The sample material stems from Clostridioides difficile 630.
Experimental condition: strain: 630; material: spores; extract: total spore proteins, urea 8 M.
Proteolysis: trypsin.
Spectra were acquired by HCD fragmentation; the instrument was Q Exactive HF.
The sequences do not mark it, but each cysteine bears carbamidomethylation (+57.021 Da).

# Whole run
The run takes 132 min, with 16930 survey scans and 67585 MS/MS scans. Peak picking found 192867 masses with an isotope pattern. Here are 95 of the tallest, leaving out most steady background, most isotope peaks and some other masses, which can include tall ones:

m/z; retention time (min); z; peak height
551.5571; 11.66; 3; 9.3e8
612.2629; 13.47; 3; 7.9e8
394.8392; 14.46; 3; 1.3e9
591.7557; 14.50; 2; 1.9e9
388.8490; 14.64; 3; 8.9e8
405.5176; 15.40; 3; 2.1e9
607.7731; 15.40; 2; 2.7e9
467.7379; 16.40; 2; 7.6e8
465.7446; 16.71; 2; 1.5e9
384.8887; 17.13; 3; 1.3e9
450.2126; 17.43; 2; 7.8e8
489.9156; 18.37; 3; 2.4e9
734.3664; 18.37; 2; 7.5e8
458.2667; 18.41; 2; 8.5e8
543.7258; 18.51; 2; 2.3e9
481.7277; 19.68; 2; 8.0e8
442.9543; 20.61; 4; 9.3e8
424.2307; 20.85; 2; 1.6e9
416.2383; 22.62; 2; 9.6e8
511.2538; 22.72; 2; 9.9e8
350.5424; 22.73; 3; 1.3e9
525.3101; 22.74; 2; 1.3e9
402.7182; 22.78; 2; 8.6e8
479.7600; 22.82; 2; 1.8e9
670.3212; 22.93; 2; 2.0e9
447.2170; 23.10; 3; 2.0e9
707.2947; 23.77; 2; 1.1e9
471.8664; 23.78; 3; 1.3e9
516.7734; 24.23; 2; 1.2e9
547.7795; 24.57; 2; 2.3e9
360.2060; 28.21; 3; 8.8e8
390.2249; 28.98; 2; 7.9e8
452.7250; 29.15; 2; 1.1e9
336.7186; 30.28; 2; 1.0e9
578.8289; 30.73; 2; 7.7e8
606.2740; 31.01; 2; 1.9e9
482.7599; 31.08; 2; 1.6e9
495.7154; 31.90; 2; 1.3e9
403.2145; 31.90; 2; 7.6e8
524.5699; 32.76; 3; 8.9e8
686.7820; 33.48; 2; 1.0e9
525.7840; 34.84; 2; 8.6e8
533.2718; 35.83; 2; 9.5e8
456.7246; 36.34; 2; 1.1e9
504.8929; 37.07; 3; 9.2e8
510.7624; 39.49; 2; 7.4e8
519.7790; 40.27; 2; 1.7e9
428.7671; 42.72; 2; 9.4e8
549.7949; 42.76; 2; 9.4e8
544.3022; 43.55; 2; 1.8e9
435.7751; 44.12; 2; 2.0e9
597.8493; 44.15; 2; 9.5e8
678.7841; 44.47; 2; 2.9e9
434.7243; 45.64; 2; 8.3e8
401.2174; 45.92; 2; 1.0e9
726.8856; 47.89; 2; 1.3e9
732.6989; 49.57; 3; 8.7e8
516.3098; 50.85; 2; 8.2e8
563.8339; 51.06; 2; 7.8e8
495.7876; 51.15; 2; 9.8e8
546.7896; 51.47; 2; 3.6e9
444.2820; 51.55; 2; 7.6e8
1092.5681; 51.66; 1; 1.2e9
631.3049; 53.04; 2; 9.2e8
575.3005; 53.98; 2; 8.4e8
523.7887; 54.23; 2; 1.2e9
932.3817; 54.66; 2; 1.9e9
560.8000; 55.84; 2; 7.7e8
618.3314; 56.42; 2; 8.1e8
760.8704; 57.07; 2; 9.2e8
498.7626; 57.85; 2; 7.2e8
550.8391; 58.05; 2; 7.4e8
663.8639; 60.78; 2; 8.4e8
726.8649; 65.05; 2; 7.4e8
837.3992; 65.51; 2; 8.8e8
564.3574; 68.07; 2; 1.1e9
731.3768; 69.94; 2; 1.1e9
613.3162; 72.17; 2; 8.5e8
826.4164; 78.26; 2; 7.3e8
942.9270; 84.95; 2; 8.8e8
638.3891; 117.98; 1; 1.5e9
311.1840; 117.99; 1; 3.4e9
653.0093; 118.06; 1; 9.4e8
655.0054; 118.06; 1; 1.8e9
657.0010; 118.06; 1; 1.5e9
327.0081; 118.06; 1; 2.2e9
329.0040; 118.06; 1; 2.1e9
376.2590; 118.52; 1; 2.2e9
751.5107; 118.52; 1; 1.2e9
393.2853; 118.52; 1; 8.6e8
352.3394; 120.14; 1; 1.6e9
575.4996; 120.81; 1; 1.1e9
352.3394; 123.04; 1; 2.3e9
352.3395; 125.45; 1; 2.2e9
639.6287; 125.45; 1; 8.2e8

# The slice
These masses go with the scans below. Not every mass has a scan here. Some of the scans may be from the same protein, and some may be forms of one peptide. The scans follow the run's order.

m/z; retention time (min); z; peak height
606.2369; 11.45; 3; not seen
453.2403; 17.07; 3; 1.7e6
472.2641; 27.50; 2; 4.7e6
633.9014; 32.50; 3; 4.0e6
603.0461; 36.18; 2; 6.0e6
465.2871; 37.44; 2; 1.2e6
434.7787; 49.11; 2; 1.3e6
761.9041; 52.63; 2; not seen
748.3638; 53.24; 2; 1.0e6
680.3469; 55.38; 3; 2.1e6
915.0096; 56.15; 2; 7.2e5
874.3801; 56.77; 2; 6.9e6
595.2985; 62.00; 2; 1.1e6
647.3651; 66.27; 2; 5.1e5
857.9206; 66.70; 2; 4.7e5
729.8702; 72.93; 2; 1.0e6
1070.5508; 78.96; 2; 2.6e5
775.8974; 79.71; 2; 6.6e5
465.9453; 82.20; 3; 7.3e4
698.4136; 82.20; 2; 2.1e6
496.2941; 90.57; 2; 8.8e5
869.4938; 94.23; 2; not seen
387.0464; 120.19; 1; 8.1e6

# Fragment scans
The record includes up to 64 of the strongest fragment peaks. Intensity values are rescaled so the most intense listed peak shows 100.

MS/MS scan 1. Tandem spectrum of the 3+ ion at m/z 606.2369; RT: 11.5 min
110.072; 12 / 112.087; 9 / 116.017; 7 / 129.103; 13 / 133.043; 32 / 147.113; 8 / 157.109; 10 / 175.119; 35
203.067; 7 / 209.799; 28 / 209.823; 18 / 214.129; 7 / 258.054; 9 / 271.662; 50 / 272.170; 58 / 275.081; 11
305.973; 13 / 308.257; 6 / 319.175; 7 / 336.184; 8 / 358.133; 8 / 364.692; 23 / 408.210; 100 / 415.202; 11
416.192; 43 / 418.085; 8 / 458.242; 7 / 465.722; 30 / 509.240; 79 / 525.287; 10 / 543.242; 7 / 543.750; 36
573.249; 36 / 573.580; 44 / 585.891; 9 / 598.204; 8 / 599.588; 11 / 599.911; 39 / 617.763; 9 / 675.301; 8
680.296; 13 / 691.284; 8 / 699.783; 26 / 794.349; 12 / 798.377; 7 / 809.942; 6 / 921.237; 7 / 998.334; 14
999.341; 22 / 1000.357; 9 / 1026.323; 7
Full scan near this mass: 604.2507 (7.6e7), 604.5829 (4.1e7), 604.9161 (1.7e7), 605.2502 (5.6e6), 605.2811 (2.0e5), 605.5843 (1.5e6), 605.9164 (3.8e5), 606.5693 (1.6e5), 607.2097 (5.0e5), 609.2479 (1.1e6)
Putative IDs: unknown

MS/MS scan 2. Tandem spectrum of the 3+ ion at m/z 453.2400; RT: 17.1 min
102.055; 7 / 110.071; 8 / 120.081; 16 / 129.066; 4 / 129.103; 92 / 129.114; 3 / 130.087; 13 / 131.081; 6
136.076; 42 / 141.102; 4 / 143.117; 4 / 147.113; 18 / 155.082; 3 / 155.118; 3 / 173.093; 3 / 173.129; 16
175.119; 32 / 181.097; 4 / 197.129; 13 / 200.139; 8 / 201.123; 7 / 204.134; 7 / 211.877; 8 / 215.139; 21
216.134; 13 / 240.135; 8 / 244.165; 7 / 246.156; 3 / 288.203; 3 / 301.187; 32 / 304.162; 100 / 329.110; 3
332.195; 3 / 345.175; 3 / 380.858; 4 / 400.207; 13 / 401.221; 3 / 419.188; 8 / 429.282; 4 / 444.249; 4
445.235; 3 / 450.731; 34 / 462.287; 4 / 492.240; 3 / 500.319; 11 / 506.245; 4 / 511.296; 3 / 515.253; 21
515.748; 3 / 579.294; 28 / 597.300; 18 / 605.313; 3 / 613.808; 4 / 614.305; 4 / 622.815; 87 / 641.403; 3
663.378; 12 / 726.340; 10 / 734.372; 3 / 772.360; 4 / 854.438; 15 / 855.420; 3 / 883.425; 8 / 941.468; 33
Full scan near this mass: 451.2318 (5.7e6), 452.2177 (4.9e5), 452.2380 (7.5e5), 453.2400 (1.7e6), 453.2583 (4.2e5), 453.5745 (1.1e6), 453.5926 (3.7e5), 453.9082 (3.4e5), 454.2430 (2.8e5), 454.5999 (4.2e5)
Putative IDs: {"LSKEPLRDDER": "95%"}
Source protein: Sodium:phosphate symporter (CD630_17290, Q186T5)
Assigned peaks:
- 102.055: imm. E
- 129.114: imm. R
- 173.129: a2
- 175.119: y1
- 201.123: b2
- 216.134: int. SK
- 304.162: y2
- 345.175: int. SKE
- 419.188: y3
- 450.731: y7^2
- 506.245: y8-H2O^2
- 515.253: y8^2
- 579.294: y9^2
- 597.300: int. PLRDD
- 613.808: y10-H2O^2
- 614.305: y10-NH3^2
- 622.815: y10^2
- 726.340: int. PLRDDE
- 883.425: y7-NH3

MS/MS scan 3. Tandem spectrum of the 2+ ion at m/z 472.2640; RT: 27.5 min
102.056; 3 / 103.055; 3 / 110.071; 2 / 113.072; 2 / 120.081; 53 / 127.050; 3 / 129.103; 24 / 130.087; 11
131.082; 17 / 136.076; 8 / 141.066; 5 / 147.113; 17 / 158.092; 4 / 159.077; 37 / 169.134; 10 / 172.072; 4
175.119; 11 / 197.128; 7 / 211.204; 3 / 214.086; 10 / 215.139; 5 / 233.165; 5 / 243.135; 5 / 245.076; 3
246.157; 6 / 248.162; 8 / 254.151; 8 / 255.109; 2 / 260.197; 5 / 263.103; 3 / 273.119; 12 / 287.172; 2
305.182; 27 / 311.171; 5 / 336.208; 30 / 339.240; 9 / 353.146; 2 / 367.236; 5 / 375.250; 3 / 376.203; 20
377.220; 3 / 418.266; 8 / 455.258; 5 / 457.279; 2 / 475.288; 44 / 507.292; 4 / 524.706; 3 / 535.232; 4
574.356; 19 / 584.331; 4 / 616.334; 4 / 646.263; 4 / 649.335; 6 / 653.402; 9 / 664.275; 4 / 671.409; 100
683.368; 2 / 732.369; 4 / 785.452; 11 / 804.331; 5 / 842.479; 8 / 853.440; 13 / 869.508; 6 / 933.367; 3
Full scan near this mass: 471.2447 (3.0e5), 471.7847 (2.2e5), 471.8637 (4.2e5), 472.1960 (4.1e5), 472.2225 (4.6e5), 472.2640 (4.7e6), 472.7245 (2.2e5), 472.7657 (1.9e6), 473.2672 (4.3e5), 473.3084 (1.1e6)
Putative IDs: {"TGNPVGIGTK": "99%"}
Source protein: histidine kinase (CD630_05200, Q188W9)
Assigned peaks:
- 129.103: y1-H2O
- 130.087: y1-NH3
- 131.082: a2
- 141.066: b2-H2O
- 147.113: y1
- 159.077: b2
- 169.134: int. PV-CO
- 172.072: int. GN
- 197.128: int. PV
- 248.162: y2
- 254.151: int. PVG
- 255.109: b3-H2O
- 273.119: b3
- 287.172: y3-H2O
- 305.182: y3
- 311.171: int. NPV
- 336.208: y7^2
- 353.146: b4-NH3
- 367.236: int. PVGI
- 418.266: y4
- 457.279: y5-H2O
- 475.288: y5
- 574.356: y6
- 653.402: y7-H2O
- 671.409: y7
- 785.452: y8
- 842.479: y9

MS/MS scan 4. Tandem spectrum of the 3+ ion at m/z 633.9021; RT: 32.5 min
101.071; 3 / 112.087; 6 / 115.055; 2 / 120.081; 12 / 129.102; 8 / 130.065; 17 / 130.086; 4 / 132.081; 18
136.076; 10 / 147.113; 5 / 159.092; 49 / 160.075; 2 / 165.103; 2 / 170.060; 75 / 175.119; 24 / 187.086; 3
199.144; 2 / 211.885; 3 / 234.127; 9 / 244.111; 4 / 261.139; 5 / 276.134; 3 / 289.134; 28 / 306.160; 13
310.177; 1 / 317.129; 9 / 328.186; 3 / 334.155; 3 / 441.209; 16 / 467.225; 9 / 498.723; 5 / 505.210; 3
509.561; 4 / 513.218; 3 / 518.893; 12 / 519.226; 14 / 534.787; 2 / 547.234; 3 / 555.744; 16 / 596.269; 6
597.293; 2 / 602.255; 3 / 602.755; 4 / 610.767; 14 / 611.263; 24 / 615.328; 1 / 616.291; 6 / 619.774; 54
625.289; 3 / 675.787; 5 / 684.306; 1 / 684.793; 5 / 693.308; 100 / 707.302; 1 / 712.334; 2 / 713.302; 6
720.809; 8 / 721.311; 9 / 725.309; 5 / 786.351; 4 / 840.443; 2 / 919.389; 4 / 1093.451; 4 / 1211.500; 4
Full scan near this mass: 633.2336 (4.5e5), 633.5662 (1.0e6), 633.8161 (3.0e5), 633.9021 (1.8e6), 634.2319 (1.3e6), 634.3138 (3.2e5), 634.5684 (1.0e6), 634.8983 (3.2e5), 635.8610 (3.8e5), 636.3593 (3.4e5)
Putative IDs: no peptide assigned

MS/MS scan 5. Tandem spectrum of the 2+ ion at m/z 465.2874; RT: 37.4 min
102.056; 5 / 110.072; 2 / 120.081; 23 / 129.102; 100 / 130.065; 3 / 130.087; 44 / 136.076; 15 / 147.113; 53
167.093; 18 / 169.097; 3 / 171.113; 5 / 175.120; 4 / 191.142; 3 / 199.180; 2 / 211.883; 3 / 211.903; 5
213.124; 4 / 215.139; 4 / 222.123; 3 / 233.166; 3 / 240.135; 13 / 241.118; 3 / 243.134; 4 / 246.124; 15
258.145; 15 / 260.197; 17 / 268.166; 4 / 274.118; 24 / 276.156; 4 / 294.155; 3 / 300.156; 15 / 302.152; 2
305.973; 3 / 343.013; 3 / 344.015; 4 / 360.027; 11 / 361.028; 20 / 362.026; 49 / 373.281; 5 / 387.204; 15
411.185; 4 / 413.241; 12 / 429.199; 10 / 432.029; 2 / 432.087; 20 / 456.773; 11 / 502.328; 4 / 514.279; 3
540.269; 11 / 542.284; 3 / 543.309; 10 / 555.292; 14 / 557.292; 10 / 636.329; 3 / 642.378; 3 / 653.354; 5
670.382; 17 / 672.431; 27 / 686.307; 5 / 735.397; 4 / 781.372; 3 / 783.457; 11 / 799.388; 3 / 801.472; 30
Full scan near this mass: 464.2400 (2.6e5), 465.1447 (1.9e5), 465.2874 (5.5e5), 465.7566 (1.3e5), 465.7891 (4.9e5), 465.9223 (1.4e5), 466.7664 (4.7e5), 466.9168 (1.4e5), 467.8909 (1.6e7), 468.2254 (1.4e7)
Putative IDs: {"KEGLEILK": "99%"}
Source protein: Phospho-2-dehydro-3-deoxyheptonate aldolase (aroF, Q18BX3)
Assigned peaks:
- 102.056: imm. E
- 129.102: y1-H2O
- 130.087: y1-NH3
- 147.113: y1
- 240.135: b2-H2O
- 241.118: b2-NH3
- 258.145: b2
- 260.197: y2
- 300.156: int. EGL
- 373.281: y3
- 413.241: int. GLEI
- 429.199: int. EGLE
- 456.773: precursor-NH3^2
- 502.328: y4
- 540.269: b5-NH3
- 557.292: b5
- 653.354: b6-NH3
- 670.382: b6
- 672.431: y6
- 783.457: b7
- 801.472: y7

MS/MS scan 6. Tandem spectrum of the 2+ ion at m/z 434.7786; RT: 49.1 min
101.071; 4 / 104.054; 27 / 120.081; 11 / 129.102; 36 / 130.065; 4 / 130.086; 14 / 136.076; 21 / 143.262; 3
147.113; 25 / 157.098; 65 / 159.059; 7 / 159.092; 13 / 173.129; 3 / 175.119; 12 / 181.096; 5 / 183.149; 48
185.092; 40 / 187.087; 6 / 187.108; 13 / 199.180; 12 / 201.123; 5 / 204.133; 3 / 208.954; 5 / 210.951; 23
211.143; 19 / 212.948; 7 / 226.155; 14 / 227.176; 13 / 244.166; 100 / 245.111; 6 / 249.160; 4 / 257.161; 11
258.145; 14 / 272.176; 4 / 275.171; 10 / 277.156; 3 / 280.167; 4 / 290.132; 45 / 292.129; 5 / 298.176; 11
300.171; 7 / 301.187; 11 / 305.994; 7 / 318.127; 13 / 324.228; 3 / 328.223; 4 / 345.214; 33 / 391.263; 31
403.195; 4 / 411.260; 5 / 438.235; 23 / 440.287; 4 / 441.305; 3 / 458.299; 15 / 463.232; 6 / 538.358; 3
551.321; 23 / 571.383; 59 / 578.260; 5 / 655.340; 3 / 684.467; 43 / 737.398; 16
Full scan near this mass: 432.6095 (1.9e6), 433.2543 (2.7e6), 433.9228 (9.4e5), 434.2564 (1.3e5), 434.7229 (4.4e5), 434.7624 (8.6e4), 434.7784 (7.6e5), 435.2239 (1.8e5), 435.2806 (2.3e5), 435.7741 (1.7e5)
Putative IDs: {"SPILITPK": "99%"}
Source protein: N-acetylmuramoyl-L-alanine amidase,autolysin cwp16 (cwp16, Q18AN5)
Assigned peaks:
- 129.102: y1-H2O
- 130.086: y1-NH3
- 147.113: y1
- 157.098: a2
- 183.149: int. PI-CO
- 185.092: b2
- 199.180: int. IL-CO
- 211.143: int. PI
- 226.155: y2-H2O
- 227.176: int. IL
- 244.166: y2
- 280.167: b3-H2O
- 298.176: b3
- 324.228: int. PIL
- 328.223: int. LIT
- 345.214: y3
- 391.263: y7^2
- 411.260: b4
- 440.287: y4-H2O
- 441.305: int. ILIT
- 458.299: y4
- 538.358: int. PILIT
- 571.383: y5
- 684.467: y6

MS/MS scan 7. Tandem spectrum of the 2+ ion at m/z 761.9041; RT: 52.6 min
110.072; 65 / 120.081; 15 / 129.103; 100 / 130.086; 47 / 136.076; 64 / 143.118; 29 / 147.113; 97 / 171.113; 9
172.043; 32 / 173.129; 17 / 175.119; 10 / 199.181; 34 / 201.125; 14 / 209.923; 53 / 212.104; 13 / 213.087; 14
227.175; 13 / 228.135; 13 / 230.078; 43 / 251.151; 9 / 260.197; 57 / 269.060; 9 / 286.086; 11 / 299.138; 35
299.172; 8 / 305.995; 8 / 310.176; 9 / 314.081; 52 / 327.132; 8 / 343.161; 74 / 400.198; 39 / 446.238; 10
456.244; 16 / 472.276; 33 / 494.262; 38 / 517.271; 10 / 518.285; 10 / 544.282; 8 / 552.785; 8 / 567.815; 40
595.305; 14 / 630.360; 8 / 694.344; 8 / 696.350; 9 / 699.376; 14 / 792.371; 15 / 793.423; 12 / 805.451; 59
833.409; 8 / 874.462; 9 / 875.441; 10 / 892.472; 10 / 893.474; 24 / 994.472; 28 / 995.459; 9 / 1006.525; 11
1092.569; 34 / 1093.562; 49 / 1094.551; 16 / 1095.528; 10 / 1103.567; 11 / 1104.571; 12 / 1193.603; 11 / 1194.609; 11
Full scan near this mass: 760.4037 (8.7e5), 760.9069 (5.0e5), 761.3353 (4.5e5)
Putative IDs: unknown

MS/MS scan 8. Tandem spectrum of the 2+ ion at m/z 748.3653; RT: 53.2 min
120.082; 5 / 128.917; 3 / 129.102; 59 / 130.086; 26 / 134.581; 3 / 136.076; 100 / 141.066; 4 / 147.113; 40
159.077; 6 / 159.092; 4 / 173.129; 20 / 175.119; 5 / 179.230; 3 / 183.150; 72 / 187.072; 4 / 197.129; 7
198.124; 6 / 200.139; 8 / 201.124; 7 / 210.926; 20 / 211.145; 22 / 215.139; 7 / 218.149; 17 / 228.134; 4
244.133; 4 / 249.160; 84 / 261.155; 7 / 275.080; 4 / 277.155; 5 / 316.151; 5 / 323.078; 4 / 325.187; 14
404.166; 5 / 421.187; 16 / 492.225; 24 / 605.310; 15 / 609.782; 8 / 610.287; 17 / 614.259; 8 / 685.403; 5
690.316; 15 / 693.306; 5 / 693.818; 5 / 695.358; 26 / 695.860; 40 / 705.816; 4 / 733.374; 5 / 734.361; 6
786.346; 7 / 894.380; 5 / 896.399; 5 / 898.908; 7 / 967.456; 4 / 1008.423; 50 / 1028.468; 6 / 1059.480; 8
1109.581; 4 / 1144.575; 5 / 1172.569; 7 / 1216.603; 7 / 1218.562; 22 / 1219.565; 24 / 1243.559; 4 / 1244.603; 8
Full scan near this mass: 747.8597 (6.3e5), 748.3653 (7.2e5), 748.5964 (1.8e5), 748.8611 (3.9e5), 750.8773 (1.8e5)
Putative IDs: {"YIPINCEIACNK with an M+1 precursor": "90%"}
Source protein: Radical SAM superfamily protein (CD630_17580, Q186W6)
Assigned peaks:
- 129.102: y1-H2O
- 130.086: y1-NH3
- 136.076: imm. Y
- 147.113: y1
- 183.150: int. IP-CO
- 200.139: int. IN-CO
- 211.145: int. IP
- 228.134: int. IN
- 244.133: y2-NH3
- 249.160: a2
- 261.155: y2
- 275.080: int. NC
- 277.155: b2
- 325.187: int. PIN
- 404.166: y3-NH3
- 421.187: y3
- 492.225: y4
- 605.310: y5
- 609.782: y10^2
- 610.287: y10^2+i
- 614.259: int. PINCE
- 734.361: y6
- 894.380: y7
- 1008.423: y8
- 1218.562: y10
- 1219.565: y10+i

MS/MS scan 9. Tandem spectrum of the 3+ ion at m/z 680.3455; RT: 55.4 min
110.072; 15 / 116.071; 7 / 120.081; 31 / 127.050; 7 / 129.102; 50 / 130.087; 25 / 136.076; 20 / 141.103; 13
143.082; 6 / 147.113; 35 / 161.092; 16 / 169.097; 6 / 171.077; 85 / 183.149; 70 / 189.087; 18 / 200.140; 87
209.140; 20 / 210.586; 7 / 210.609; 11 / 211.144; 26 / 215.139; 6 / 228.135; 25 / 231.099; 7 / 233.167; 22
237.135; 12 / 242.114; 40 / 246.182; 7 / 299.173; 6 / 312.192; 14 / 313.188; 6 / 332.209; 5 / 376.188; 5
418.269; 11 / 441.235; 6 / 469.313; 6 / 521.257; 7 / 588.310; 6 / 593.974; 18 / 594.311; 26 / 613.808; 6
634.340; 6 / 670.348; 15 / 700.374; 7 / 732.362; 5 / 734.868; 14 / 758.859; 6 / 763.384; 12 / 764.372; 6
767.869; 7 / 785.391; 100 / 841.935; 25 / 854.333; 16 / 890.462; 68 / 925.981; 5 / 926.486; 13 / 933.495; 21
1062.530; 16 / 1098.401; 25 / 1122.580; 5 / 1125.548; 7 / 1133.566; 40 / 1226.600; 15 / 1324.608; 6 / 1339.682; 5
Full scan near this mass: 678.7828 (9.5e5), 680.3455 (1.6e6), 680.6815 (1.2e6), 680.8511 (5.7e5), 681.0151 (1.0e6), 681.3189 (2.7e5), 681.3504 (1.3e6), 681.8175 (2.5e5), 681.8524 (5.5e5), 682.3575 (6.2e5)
Putative IDs: {"TSAPITELTGSDRYETAVK": "99%"}
Source protein: N-acetylmuramoyl-L-alanine amidase,autolysin cwp16 (cwp16, Q18AN5)
Assigned peaks:
- 129.102: y1-H2O
- 130.087: y1-NH3
- 136.076: imm. Y
- 141.103: int. AP-CO
- 147.113: y1
- 161.092: a2
- 169.097: int. AP
- 171.077: b2-H2O
- 183.149: int. PI-CO
- 189.087: b2
- 211.144: int. PI
- 215.139: int. IT
- 231.099: int. TE
- 242.114: b3-H2O
- 246.182: y2
- 312.192: int. PIT
- 418.269: y4
- 441.235: int. PITE
- 593.974: y16^3
- 594.311: y16^3+i
- 613.808: y11^2
- 670.348: y12^2
- 734.868: y13^2
- 785.391: y14^2
- 841.935: y15^2
- 890.462: y16^2
- 925.981: y17^2
- 1125.548: y10
- 1226.600: y11
- 1339.682: y12

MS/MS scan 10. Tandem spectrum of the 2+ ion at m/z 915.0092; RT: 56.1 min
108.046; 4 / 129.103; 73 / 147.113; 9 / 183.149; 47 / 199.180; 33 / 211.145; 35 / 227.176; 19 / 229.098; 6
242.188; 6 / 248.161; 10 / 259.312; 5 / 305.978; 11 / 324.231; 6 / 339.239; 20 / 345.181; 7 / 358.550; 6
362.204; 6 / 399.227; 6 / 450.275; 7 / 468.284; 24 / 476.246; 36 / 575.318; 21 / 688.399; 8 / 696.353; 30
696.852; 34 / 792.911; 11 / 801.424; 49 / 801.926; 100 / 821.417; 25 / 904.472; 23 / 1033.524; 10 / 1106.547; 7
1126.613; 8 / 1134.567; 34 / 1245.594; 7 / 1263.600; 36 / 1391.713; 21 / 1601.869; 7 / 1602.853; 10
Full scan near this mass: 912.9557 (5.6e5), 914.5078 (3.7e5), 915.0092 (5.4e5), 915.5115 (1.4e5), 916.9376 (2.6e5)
Putative IDs: {"LIPIKETESEIVNNTK with an M+1 precursor": "99%"}
Source protein: Sodium:phosphate symporter (CD630_17290, Q186T5)
Assigned peaks:
- 129.103: y1-H2O
- 147.113: y1
- 183.149: int. IP-CO
- 199.180: a2
- 211.145: int. IP
- 227.176: b2
- 242.188: int. IK
- 248.161: y2
- 324.231: b3
- 339.239: int. PIK
- 345.181: y3-NH3
- 362.204: y3
- 468.284: int. PIKE
- 476.246: y4
- 575.318: y5
- 688.399: y6
- 696.353: y12^2
- 696.852: y12^2+i
- 792.911: y14-NH3^2
- 801.424: y14^2
- 801.926: y14^2+i
- 904.472: y8
- 1033.524: y9
- 1134.567: y10
- 1245.594: y11-H2O
- 1263.600: y11
- 1391.713: y12

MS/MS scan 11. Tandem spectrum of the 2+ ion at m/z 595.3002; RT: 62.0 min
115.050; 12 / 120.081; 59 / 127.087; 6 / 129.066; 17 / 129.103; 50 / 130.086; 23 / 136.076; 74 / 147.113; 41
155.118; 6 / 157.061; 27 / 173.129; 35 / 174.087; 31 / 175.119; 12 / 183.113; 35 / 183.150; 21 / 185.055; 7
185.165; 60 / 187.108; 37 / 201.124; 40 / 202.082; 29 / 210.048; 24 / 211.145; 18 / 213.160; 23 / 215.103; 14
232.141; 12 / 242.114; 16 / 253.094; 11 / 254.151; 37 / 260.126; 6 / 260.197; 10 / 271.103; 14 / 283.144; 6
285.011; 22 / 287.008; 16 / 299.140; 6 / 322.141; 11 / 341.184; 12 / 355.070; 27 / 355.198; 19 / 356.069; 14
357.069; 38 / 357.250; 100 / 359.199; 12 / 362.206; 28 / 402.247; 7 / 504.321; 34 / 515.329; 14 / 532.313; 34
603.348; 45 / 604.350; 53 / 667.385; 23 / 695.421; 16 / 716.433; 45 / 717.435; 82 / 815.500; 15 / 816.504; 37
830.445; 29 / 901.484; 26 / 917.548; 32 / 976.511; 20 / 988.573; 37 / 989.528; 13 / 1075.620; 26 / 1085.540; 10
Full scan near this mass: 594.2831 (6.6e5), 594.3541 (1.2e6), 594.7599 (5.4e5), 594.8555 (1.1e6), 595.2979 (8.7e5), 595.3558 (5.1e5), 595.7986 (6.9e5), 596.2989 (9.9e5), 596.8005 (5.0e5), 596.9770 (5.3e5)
Putative IDs: {"NSSAYYFPIK": "99%"}
Source protein: histidine kinase (CD630_05200, Q188W9)
Assigned peaks:
- 120.081: imm. F
- 129.103: y1-H2O
- 130.086: y1-NH3
- 136.076: imm. Y
- 147.113: y1
- 174.087: a2
- 185.055: b2-NH3
- 202.082: b2
- 260.197: y2
- 271.103: b3-H2O
- 322.141: int. SAY
- 357.250: y3
- 504.321: y4
- 667.385: y5
- 830.445: y6
- 901.484: y7
Probable co-eluting peptide: LSATVIAGLGGTK [z=2] - b2 201.124, y4 362.206, y6 532.313, y7 603.348, y8 716.433, y9 815.500

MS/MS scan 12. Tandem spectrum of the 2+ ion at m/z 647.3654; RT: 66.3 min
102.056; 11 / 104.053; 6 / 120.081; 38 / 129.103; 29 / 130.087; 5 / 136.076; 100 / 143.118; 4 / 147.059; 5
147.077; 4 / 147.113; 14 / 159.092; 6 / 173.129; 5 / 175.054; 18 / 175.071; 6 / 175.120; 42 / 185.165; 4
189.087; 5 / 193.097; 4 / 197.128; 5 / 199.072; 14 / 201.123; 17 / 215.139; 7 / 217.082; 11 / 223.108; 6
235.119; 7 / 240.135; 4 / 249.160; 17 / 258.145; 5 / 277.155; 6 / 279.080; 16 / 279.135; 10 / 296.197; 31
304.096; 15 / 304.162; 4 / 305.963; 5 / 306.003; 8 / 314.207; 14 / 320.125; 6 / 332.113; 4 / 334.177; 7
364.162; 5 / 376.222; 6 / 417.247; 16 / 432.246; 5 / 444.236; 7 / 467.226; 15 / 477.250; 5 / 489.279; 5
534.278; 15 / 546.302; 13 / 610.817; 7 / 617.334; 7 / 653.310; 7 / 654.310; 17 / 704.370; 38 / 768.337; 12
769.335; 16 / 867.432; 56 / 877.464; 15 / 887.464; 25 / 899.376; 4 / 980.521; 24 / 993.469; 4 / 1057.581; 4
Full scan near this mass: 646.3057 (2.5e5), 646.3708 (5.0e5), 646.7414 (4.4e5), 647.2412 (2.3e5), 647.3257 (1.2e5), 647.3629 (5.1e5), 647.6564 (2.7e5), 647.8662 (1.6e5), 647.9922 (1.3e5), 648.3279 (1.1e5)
Putative IDs: {"LSILYSAGSLNR": "90%"}
Source protein: Radical SAM superfamily protein (CD630_17580, Q186W6)
Assigned peaks:
- 136.076: imm. Y
- 173.129: a2
- 175.120: y1
- 201.123: b2
- 240.135: int. GSL-H2O
- 249.160: int. LY-CO
- 258.145: int. GSL
- 277.155: int. LY
- 296.197: b3-H2O
- 314.207: b3
- 489.279: y4
- 546.302: y5
- 617.334: y6
- 704.370: y7
- 867.432: y8
- 980.521: y9

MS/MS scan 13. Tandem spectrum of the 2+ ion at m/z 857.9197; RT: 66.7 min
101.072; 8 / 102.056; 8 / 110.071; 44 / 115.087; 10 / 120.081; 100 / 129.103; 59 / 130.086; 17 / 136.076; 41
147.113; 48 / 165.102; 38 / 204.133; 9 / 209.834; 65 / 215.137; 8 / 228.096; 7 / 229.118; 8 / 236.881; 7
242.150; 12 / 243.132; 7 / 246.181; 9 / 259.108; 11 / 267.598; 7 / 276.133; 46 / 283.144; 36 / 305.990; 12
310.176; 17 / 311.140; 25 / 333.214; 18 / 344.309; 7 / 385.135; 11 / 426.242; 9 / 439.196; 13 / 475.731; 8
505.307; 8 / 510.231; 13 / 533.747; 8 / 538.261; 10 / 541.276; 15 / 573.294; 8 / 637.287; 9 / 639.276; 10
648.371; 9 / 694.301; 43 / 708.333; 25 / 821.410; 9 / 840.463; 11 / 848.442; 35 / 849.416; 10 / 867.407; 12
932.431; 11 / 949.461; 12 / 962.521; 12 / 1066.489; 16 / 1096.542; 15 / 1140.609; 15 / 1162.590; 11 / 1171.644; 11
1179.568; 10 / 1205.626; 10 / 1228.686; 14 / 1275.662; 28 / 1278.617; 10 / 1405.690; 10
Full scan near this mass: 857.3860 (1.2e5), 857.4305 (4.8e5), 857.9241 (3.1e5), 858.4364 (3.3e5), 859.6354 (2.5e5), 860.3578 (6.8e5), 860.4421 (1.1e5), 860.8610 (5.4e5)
Putative IDs: {"VSDHAENIAELAMSVK with an M+1 precursor": "90%"}
Source protein: Sodium:phosphate symporter (CD630_17290, Q186T5)
Assigned peaks:
- 102.056: imm. E
- 110.071: imm. H
- 129.103: y1-H2O
- 130.086: y1-NH3
- 147.113: y1
- 246.181: y2
- 333.214: y3
- 439.196: b4
- 510.231: b5
- 533.747: b10^2
- 639.276: b6
- 648.371: y6
- 848.442: y8
- 1066.489: b10
- 1179.568: b11
- 1275.662: y12

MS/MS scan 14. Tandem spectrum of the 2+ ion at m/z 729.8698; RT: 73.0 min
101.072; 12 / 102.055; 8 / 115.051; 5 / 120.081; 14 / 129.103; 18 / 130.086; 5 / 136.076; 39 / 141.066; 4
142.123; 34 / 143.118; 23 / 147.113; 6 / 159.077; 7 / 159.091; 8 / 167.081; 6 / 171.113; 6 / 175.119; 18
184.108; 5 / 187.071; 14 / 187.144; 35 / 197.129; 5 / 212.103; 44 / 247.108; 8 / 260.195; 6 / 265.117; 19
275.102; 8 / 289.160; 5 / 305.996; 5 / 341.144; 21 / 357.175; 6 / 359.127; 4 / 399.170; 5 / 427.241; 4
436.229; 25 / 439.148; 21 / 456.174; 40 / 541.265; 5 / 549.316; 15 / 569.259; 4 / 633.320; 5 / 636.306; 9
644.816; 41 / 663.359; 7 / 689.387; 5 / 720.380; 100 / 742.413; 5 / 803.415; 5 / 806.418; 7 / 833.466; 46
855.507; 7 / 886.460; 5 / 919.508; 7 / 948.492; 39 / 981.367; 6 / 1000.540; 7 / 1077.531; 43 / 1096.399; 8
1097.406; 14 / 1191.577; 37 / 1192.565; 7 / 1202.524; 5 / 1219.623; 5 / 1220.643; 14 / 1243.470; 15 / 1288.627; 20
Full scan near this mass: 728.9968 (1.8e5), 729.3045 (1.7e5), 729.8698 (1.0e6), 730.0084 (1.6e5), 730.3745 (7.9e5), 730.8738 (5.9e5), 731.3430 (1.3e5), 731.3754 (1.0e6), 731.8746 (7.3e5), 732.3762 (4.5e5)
Putative IDs: {"GIPNEDIGNIFNR": "99%"}
Source protein: histidine kinase (CD630_05200, Q188W9)
Assigned peaks:
- 102.055: imm. E
- 120.081: imm. F
- 143.118: a2
- 171.113: b2
- 175.119: y1
- 184.108: int. PN-CO
- 212.103: int. PN
- 289.160: y2
- 341.144: int. PNE
- 436.229: y3
- 456.174: int. PNED
- 549.316: y4
- 569.259: int. PNEDI
- 636.306: y11-NH3^2
- 644.816: y11^2
- 663.359: y5
- 720.380: y6
- 833.466: y7
- 948.492: y8
- 1077.531: y9
- 1191.577: y10
- 1288.627: y11

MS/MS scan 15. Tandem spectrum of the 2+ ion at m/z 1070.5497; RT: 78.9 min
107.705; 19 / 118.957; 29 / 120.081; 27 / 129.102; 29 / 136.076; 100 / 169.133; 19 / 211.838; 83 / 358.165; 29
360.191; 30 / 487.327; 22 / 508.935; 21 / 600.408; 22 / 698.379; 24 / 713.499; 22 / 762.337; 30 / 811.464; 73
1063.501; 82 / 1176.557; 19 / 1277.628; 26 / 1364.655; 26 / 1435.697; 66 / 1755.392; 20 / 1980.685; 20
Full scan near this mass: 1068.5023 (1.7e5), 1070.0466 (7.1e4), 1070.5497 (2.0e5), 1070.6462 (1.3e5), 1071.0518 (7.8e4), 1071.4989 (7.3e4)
Putative IDs: {"ITYINVASTITTVNEDTQR with an M+1 precursor": "90%"}
Source protein: Radical SAM superfamily protein (CD630_17580, Q186W6)
Assigned peaks:
- 136.076: imm. Y
- 360.191: b3-H2O
- 762.337: y6
- 1063.501: y9
- 1277.628: y11
- 1364.655: y12
- 1435.697: y13

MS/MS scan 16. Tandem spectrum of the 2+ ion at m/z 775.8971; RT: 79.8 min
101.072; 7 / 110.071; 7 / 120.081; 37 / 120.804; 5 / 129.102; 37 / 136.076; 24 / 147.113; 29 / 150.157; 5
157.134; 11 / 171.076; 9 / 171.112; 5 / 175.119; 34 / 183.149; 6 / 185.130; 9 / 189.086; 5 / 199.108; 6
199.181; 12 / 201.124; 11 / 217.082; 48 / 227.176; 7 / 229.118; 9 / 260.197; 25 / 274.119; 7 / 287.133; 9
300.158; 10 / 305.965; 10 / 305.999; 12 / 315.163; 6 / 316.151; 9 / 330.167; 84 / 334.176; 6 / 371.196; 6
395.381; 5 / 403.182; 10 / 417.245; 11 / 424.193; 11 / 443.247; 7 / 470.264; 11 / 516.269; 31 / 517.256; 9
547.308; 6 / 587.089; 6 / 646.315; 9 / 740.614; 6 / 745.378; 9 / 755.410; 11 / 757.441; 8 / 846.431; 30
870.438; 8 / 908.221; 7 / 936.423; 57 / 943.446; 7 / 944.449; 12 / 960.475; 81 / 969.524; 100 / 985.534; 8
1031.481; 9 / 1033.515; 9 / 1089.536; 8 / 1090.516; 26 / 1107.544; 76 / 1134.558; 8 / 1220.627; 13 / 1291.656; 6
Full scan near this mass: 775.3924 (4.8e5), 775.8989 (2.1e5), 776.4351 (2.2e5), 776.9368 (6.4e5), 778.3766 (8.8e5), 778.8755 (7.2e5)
Putative IDs: {"TDLLFNTVNDIER with an M+1 precursor": "99%"}
Source protein: Sodium:phosphate symporter (CD630_17290, Q186T5)
Assigned peaks:
- 120.081: imm. F
- 175.119: y1
- 189.086: a2
- 199.181: int. LL-CO
- 201.124: int. TV
- 217.082: b2
- 227.176: int. LL
- 229.118: int. DL
- 287.133: y2-NH3
- 330.167: b3
- 417.245: y3
- 443.247: b4
- 646.315: y5
- 745.378: y6
- 846.431: y7
- 943.446: y8-NH3
- 944.449: y8-NH3+i
- 960.475: y8
- 1089.536: y9-H2O
- 1090.516: y9-NH3
- 1107.544: y9
- 1220.627: y10

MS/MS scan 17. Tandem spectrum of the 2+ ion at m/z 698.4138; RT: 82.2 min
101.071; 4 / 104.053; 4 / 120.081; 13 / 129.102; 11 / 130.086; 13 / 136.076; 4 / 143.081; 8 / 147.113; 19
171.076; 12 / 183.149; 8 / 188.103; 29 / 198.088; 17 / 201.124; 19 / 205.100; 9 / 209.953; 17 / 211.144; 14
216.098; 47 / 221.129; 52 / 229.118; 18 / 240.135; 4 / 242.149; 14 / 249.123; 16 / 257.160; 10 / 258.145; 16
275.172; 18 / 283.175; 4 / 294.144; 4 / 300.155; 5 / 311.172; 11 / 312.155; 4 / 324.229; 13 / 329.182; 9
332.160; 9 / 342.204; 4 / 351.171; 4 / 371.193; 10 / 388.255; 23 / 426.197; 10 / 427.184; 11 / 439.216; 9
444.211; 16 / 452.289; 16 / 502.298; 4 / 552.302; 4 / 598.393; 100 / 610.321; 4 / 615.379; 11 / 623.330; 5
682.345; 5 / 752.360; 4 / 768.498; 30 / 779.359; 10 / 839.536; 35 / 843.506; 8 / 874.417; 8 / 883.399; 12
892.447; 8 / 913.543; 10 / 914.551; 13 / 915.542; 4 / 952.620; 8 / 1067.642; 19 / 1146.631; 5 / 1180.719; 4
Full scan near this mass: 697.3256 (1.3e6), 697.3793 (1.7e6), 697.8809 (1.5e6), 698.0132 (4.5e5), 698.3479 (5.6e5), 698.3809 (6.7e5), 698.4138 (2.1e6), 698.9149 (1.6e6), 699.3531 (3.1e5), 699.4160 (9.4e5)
Putative IDs: {"NTLDLAAVPIIQK": "99%"}
Source protein: Phospho-2-dehydro-3-deoxyheptonate aldolase (aroF, Q18BX3)
Assigned peaks:
- 101.071: imm. Q
- 129.102: y1-H2O
- 130.086: y1-NH3
- 143.081: int. AA
- 147.113: y1
- 183.149: int. PI-CO
- 188.103: a2
- 198.088: b2-H2O
- 211.144: int. PI
- 216.098: b2
- 242.149: int. IQ
- 257.160: y2-H2O
- 258.145: y2-NH3
- 275.172: y2
- 300.155: int. DLA
- 311.172: b3-H2O
- 312.155: b3-NH3
- 324.229: int. PII
- 329.182: b3
- 342.204: int. LDL
- 371.193: int. DLAA
- 388.255: y3
- 426.197: b4-H2O
- 427.184: b4-NH3
- 444.211: b4
- 452.289: int. PIIQ
- 598.393: y5
- 610.321: b6-H2O
- 682.345: b7-NH3
- 768.498: y7
- 839.536: y8
- 952.620: y9
- 1067.642: y10
Probable co-eluting peptide: DLGIHSEMISDGTLALYEK [z=3] - b2 229.118, y3 439.216, y4 552.302, b7 752.360, b8 883.399

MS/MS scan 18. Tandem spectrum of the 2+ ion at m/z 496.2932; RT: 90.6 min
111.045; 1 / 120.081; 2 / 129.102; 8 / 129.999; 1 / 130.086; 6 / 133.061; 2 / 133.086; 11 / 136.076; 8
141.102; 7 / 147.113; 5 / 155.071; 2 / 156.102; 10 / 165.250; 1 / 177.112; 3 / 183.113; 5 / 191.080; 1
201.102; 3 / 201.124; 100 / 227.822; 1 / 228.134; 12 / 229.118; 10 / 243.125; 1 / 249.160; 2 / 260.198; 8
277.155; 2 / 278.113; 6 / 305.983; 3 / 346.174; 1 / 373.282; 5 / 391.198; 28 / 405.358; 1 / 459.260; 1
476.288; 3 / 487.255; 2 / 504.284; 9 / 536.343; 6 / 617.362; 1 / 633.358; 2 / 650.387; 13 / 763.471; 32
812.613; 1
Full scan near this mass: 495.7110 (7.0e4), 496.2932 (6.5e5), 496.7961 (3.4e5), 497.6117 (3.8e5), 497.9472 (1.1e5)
Putative IDs: {"DILNYLLK": "98%"}
Source protein: Sodium:phosphate symporter (CD630_17290, Q186T5)
Assigned peaks:
- 129.102: y1-H2O
- 130.086: y1-NH3
- 136.076: imm. Y
- 147.113: y1
- 201.124: a2
- 228.134: int. LN
- 229.118: b2
- 249.160: int. YL-CO
- 260.198: y2
- 277.155: int. YL
- 278.113: int. NY
- 373.282: y3
- 391.198: int. LNY
- 504.284: int. ILNY
- 536.343: y4
- 633.358: y5-NH3
- 650.387: y5
- 763.471: y6

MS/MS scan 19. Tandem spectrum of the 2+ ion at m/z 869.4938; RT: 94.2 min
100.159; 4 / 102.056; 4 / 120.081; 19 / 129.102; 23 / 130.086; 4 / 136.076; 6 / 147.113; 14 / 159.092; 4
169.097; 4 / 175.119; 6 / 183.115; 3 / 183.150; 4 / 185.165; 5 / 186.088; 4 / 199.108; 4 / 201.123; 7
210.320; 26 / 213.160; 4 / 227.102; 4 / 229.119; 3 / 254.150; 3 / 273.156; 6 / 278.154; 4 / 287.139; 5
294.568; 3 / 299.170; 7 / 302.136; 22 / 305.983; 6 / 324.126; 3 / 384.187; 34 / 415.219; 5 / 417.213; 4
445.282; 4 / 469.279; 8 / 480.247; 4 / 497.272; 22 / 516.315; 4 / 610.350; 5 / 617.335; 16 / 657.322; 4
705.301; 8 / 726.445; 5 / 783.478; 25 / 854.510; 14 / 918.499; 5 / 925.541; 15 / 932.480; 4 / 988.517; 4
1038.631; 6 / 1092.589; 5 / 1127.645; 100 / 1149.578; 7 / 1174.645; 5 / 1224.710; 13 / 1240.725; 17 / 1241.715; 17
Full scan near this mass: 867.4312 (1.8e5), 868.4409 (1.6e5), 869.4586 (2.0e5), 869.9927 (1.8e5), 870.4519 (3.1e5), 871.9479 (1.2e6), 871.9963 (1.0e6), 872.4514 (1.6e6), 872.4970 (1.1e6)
Putative IDs: {"SDVLVDALAAGPLAANLK": "99%"}
Source protein: N-acetylmuramoyl-L-alanine amidase,autolysin cwp16 (cwp16, Q18AN5)
Assigned peaks:
- 129.102: y1-H2O
- 130.086: y1-NH3
- 147.113: y1
- 299.170: int. ANL
- 302.136: b3
- 415.219: b4
- 445.282: y4
- 516.315: y5
- 726.445: y7
- 783.478: y8
- 854.510: y9
- 925.541: y10
- 1038.631: y11
- 1224.710: y13

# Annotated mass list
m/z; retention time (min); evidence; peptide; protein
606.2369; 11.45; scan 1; unknown; -
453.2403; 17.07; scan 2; LSKEPLRDDER; Sodium:phosphate symporter (Q186T5)
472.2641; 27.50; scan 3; TGNPVGIGTK; histidine kinase (Q188W9)
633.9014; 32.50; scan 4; unknown; -
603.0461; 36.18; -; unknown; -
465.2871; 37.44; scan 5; KEGLEILK; aroF
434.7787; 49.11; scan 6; SPILITPK; cwp16
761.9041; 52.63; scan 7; unknown; -
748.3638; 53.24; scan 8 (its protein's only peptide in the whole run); YIPINCEIACNK with an M+1 precursor; Radical SAM superfamily protein (Q186W6) (rests on one peptide)
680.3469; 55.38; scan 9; TSAPITELTGSDRYETAVK; cwp16
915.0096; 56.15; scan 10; LIPIKETESEIVNNTK with an M+1 precursor; Sodium:phosphate symporter (Q186T5)
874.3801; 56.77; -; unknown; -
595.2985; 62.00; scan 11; NSSAYYFPIK; histidine kinase (Q188W9)
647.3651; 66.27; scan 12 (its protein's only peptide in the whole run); LSILYSAGSLNR; Radical SAM superfamily protein (Q186W6) (rests on one peptide)
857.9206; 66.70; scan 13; VSDHAENIAELAMSVK with an M+1 precursor; Sodium:phosphate symporter (Q186T5)
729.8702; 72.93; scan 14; GIPNEDIGNIFNR; histidine kinase (Q188W9)
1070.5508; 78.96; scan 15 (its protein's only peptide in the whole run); ITYINVASTITTVNEDTQR with an M+1 precursor; Radical SAM superfamily protein (Q186W6) (rests on one peptide)
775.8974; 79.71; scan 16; TDLLFNTVNDIER with an M+1 precursor; Sodium:phosphate symporter (Q186T5)
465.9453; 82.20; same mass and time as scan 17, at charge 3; NTLDLAAVPIIQK; aroF
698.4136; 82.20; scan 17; NTLDLAAVPIIQK; aroF
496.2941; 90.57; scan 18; DILNYLLK; Sodium:phosphate symporter (Q186T5)
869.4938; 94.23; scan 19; SDVLVDALAAGPLAANLK; cwp16
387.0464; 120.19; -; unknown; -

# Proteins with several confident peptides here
- Scans 2, 10, 13, 16 and 18: 5 peptides of Sodium:phosphate symporter (CD630_17290, Q186T5). These scans cover residues 306-321, 384-402 and 405-433 of its 539 residues.
- Scans 3, 11 and 14: 3 peptides of histidine kinase (CD630_05200, Q188W9). These scans cover residues 221-230, 234-243 and 462-474 of its 535 residues.
- Scans 5 and 17: 2 peptides of Phospho-2-dehydro-3-deoxyheptonate aldolase (aroF, Q18BX3). These scans cover residues 76-83 and 180-192 of its 261 residues.
- Scans 6, 9 and 19: 3 peptides of N-acetylmuramoyl-L-alanine amidase,autolysin cwp16 (cwp16, Q18AN5). These scans cover residues 162-180 and 405-430 of its 672 residues.
- Scans 8, 12 and 15: 3 peptides of Radical SAM superfamily protein (CD630_17580, Q186W6). These scans cover residues 7-18, 139-157 and 246-257 of its 300 residues.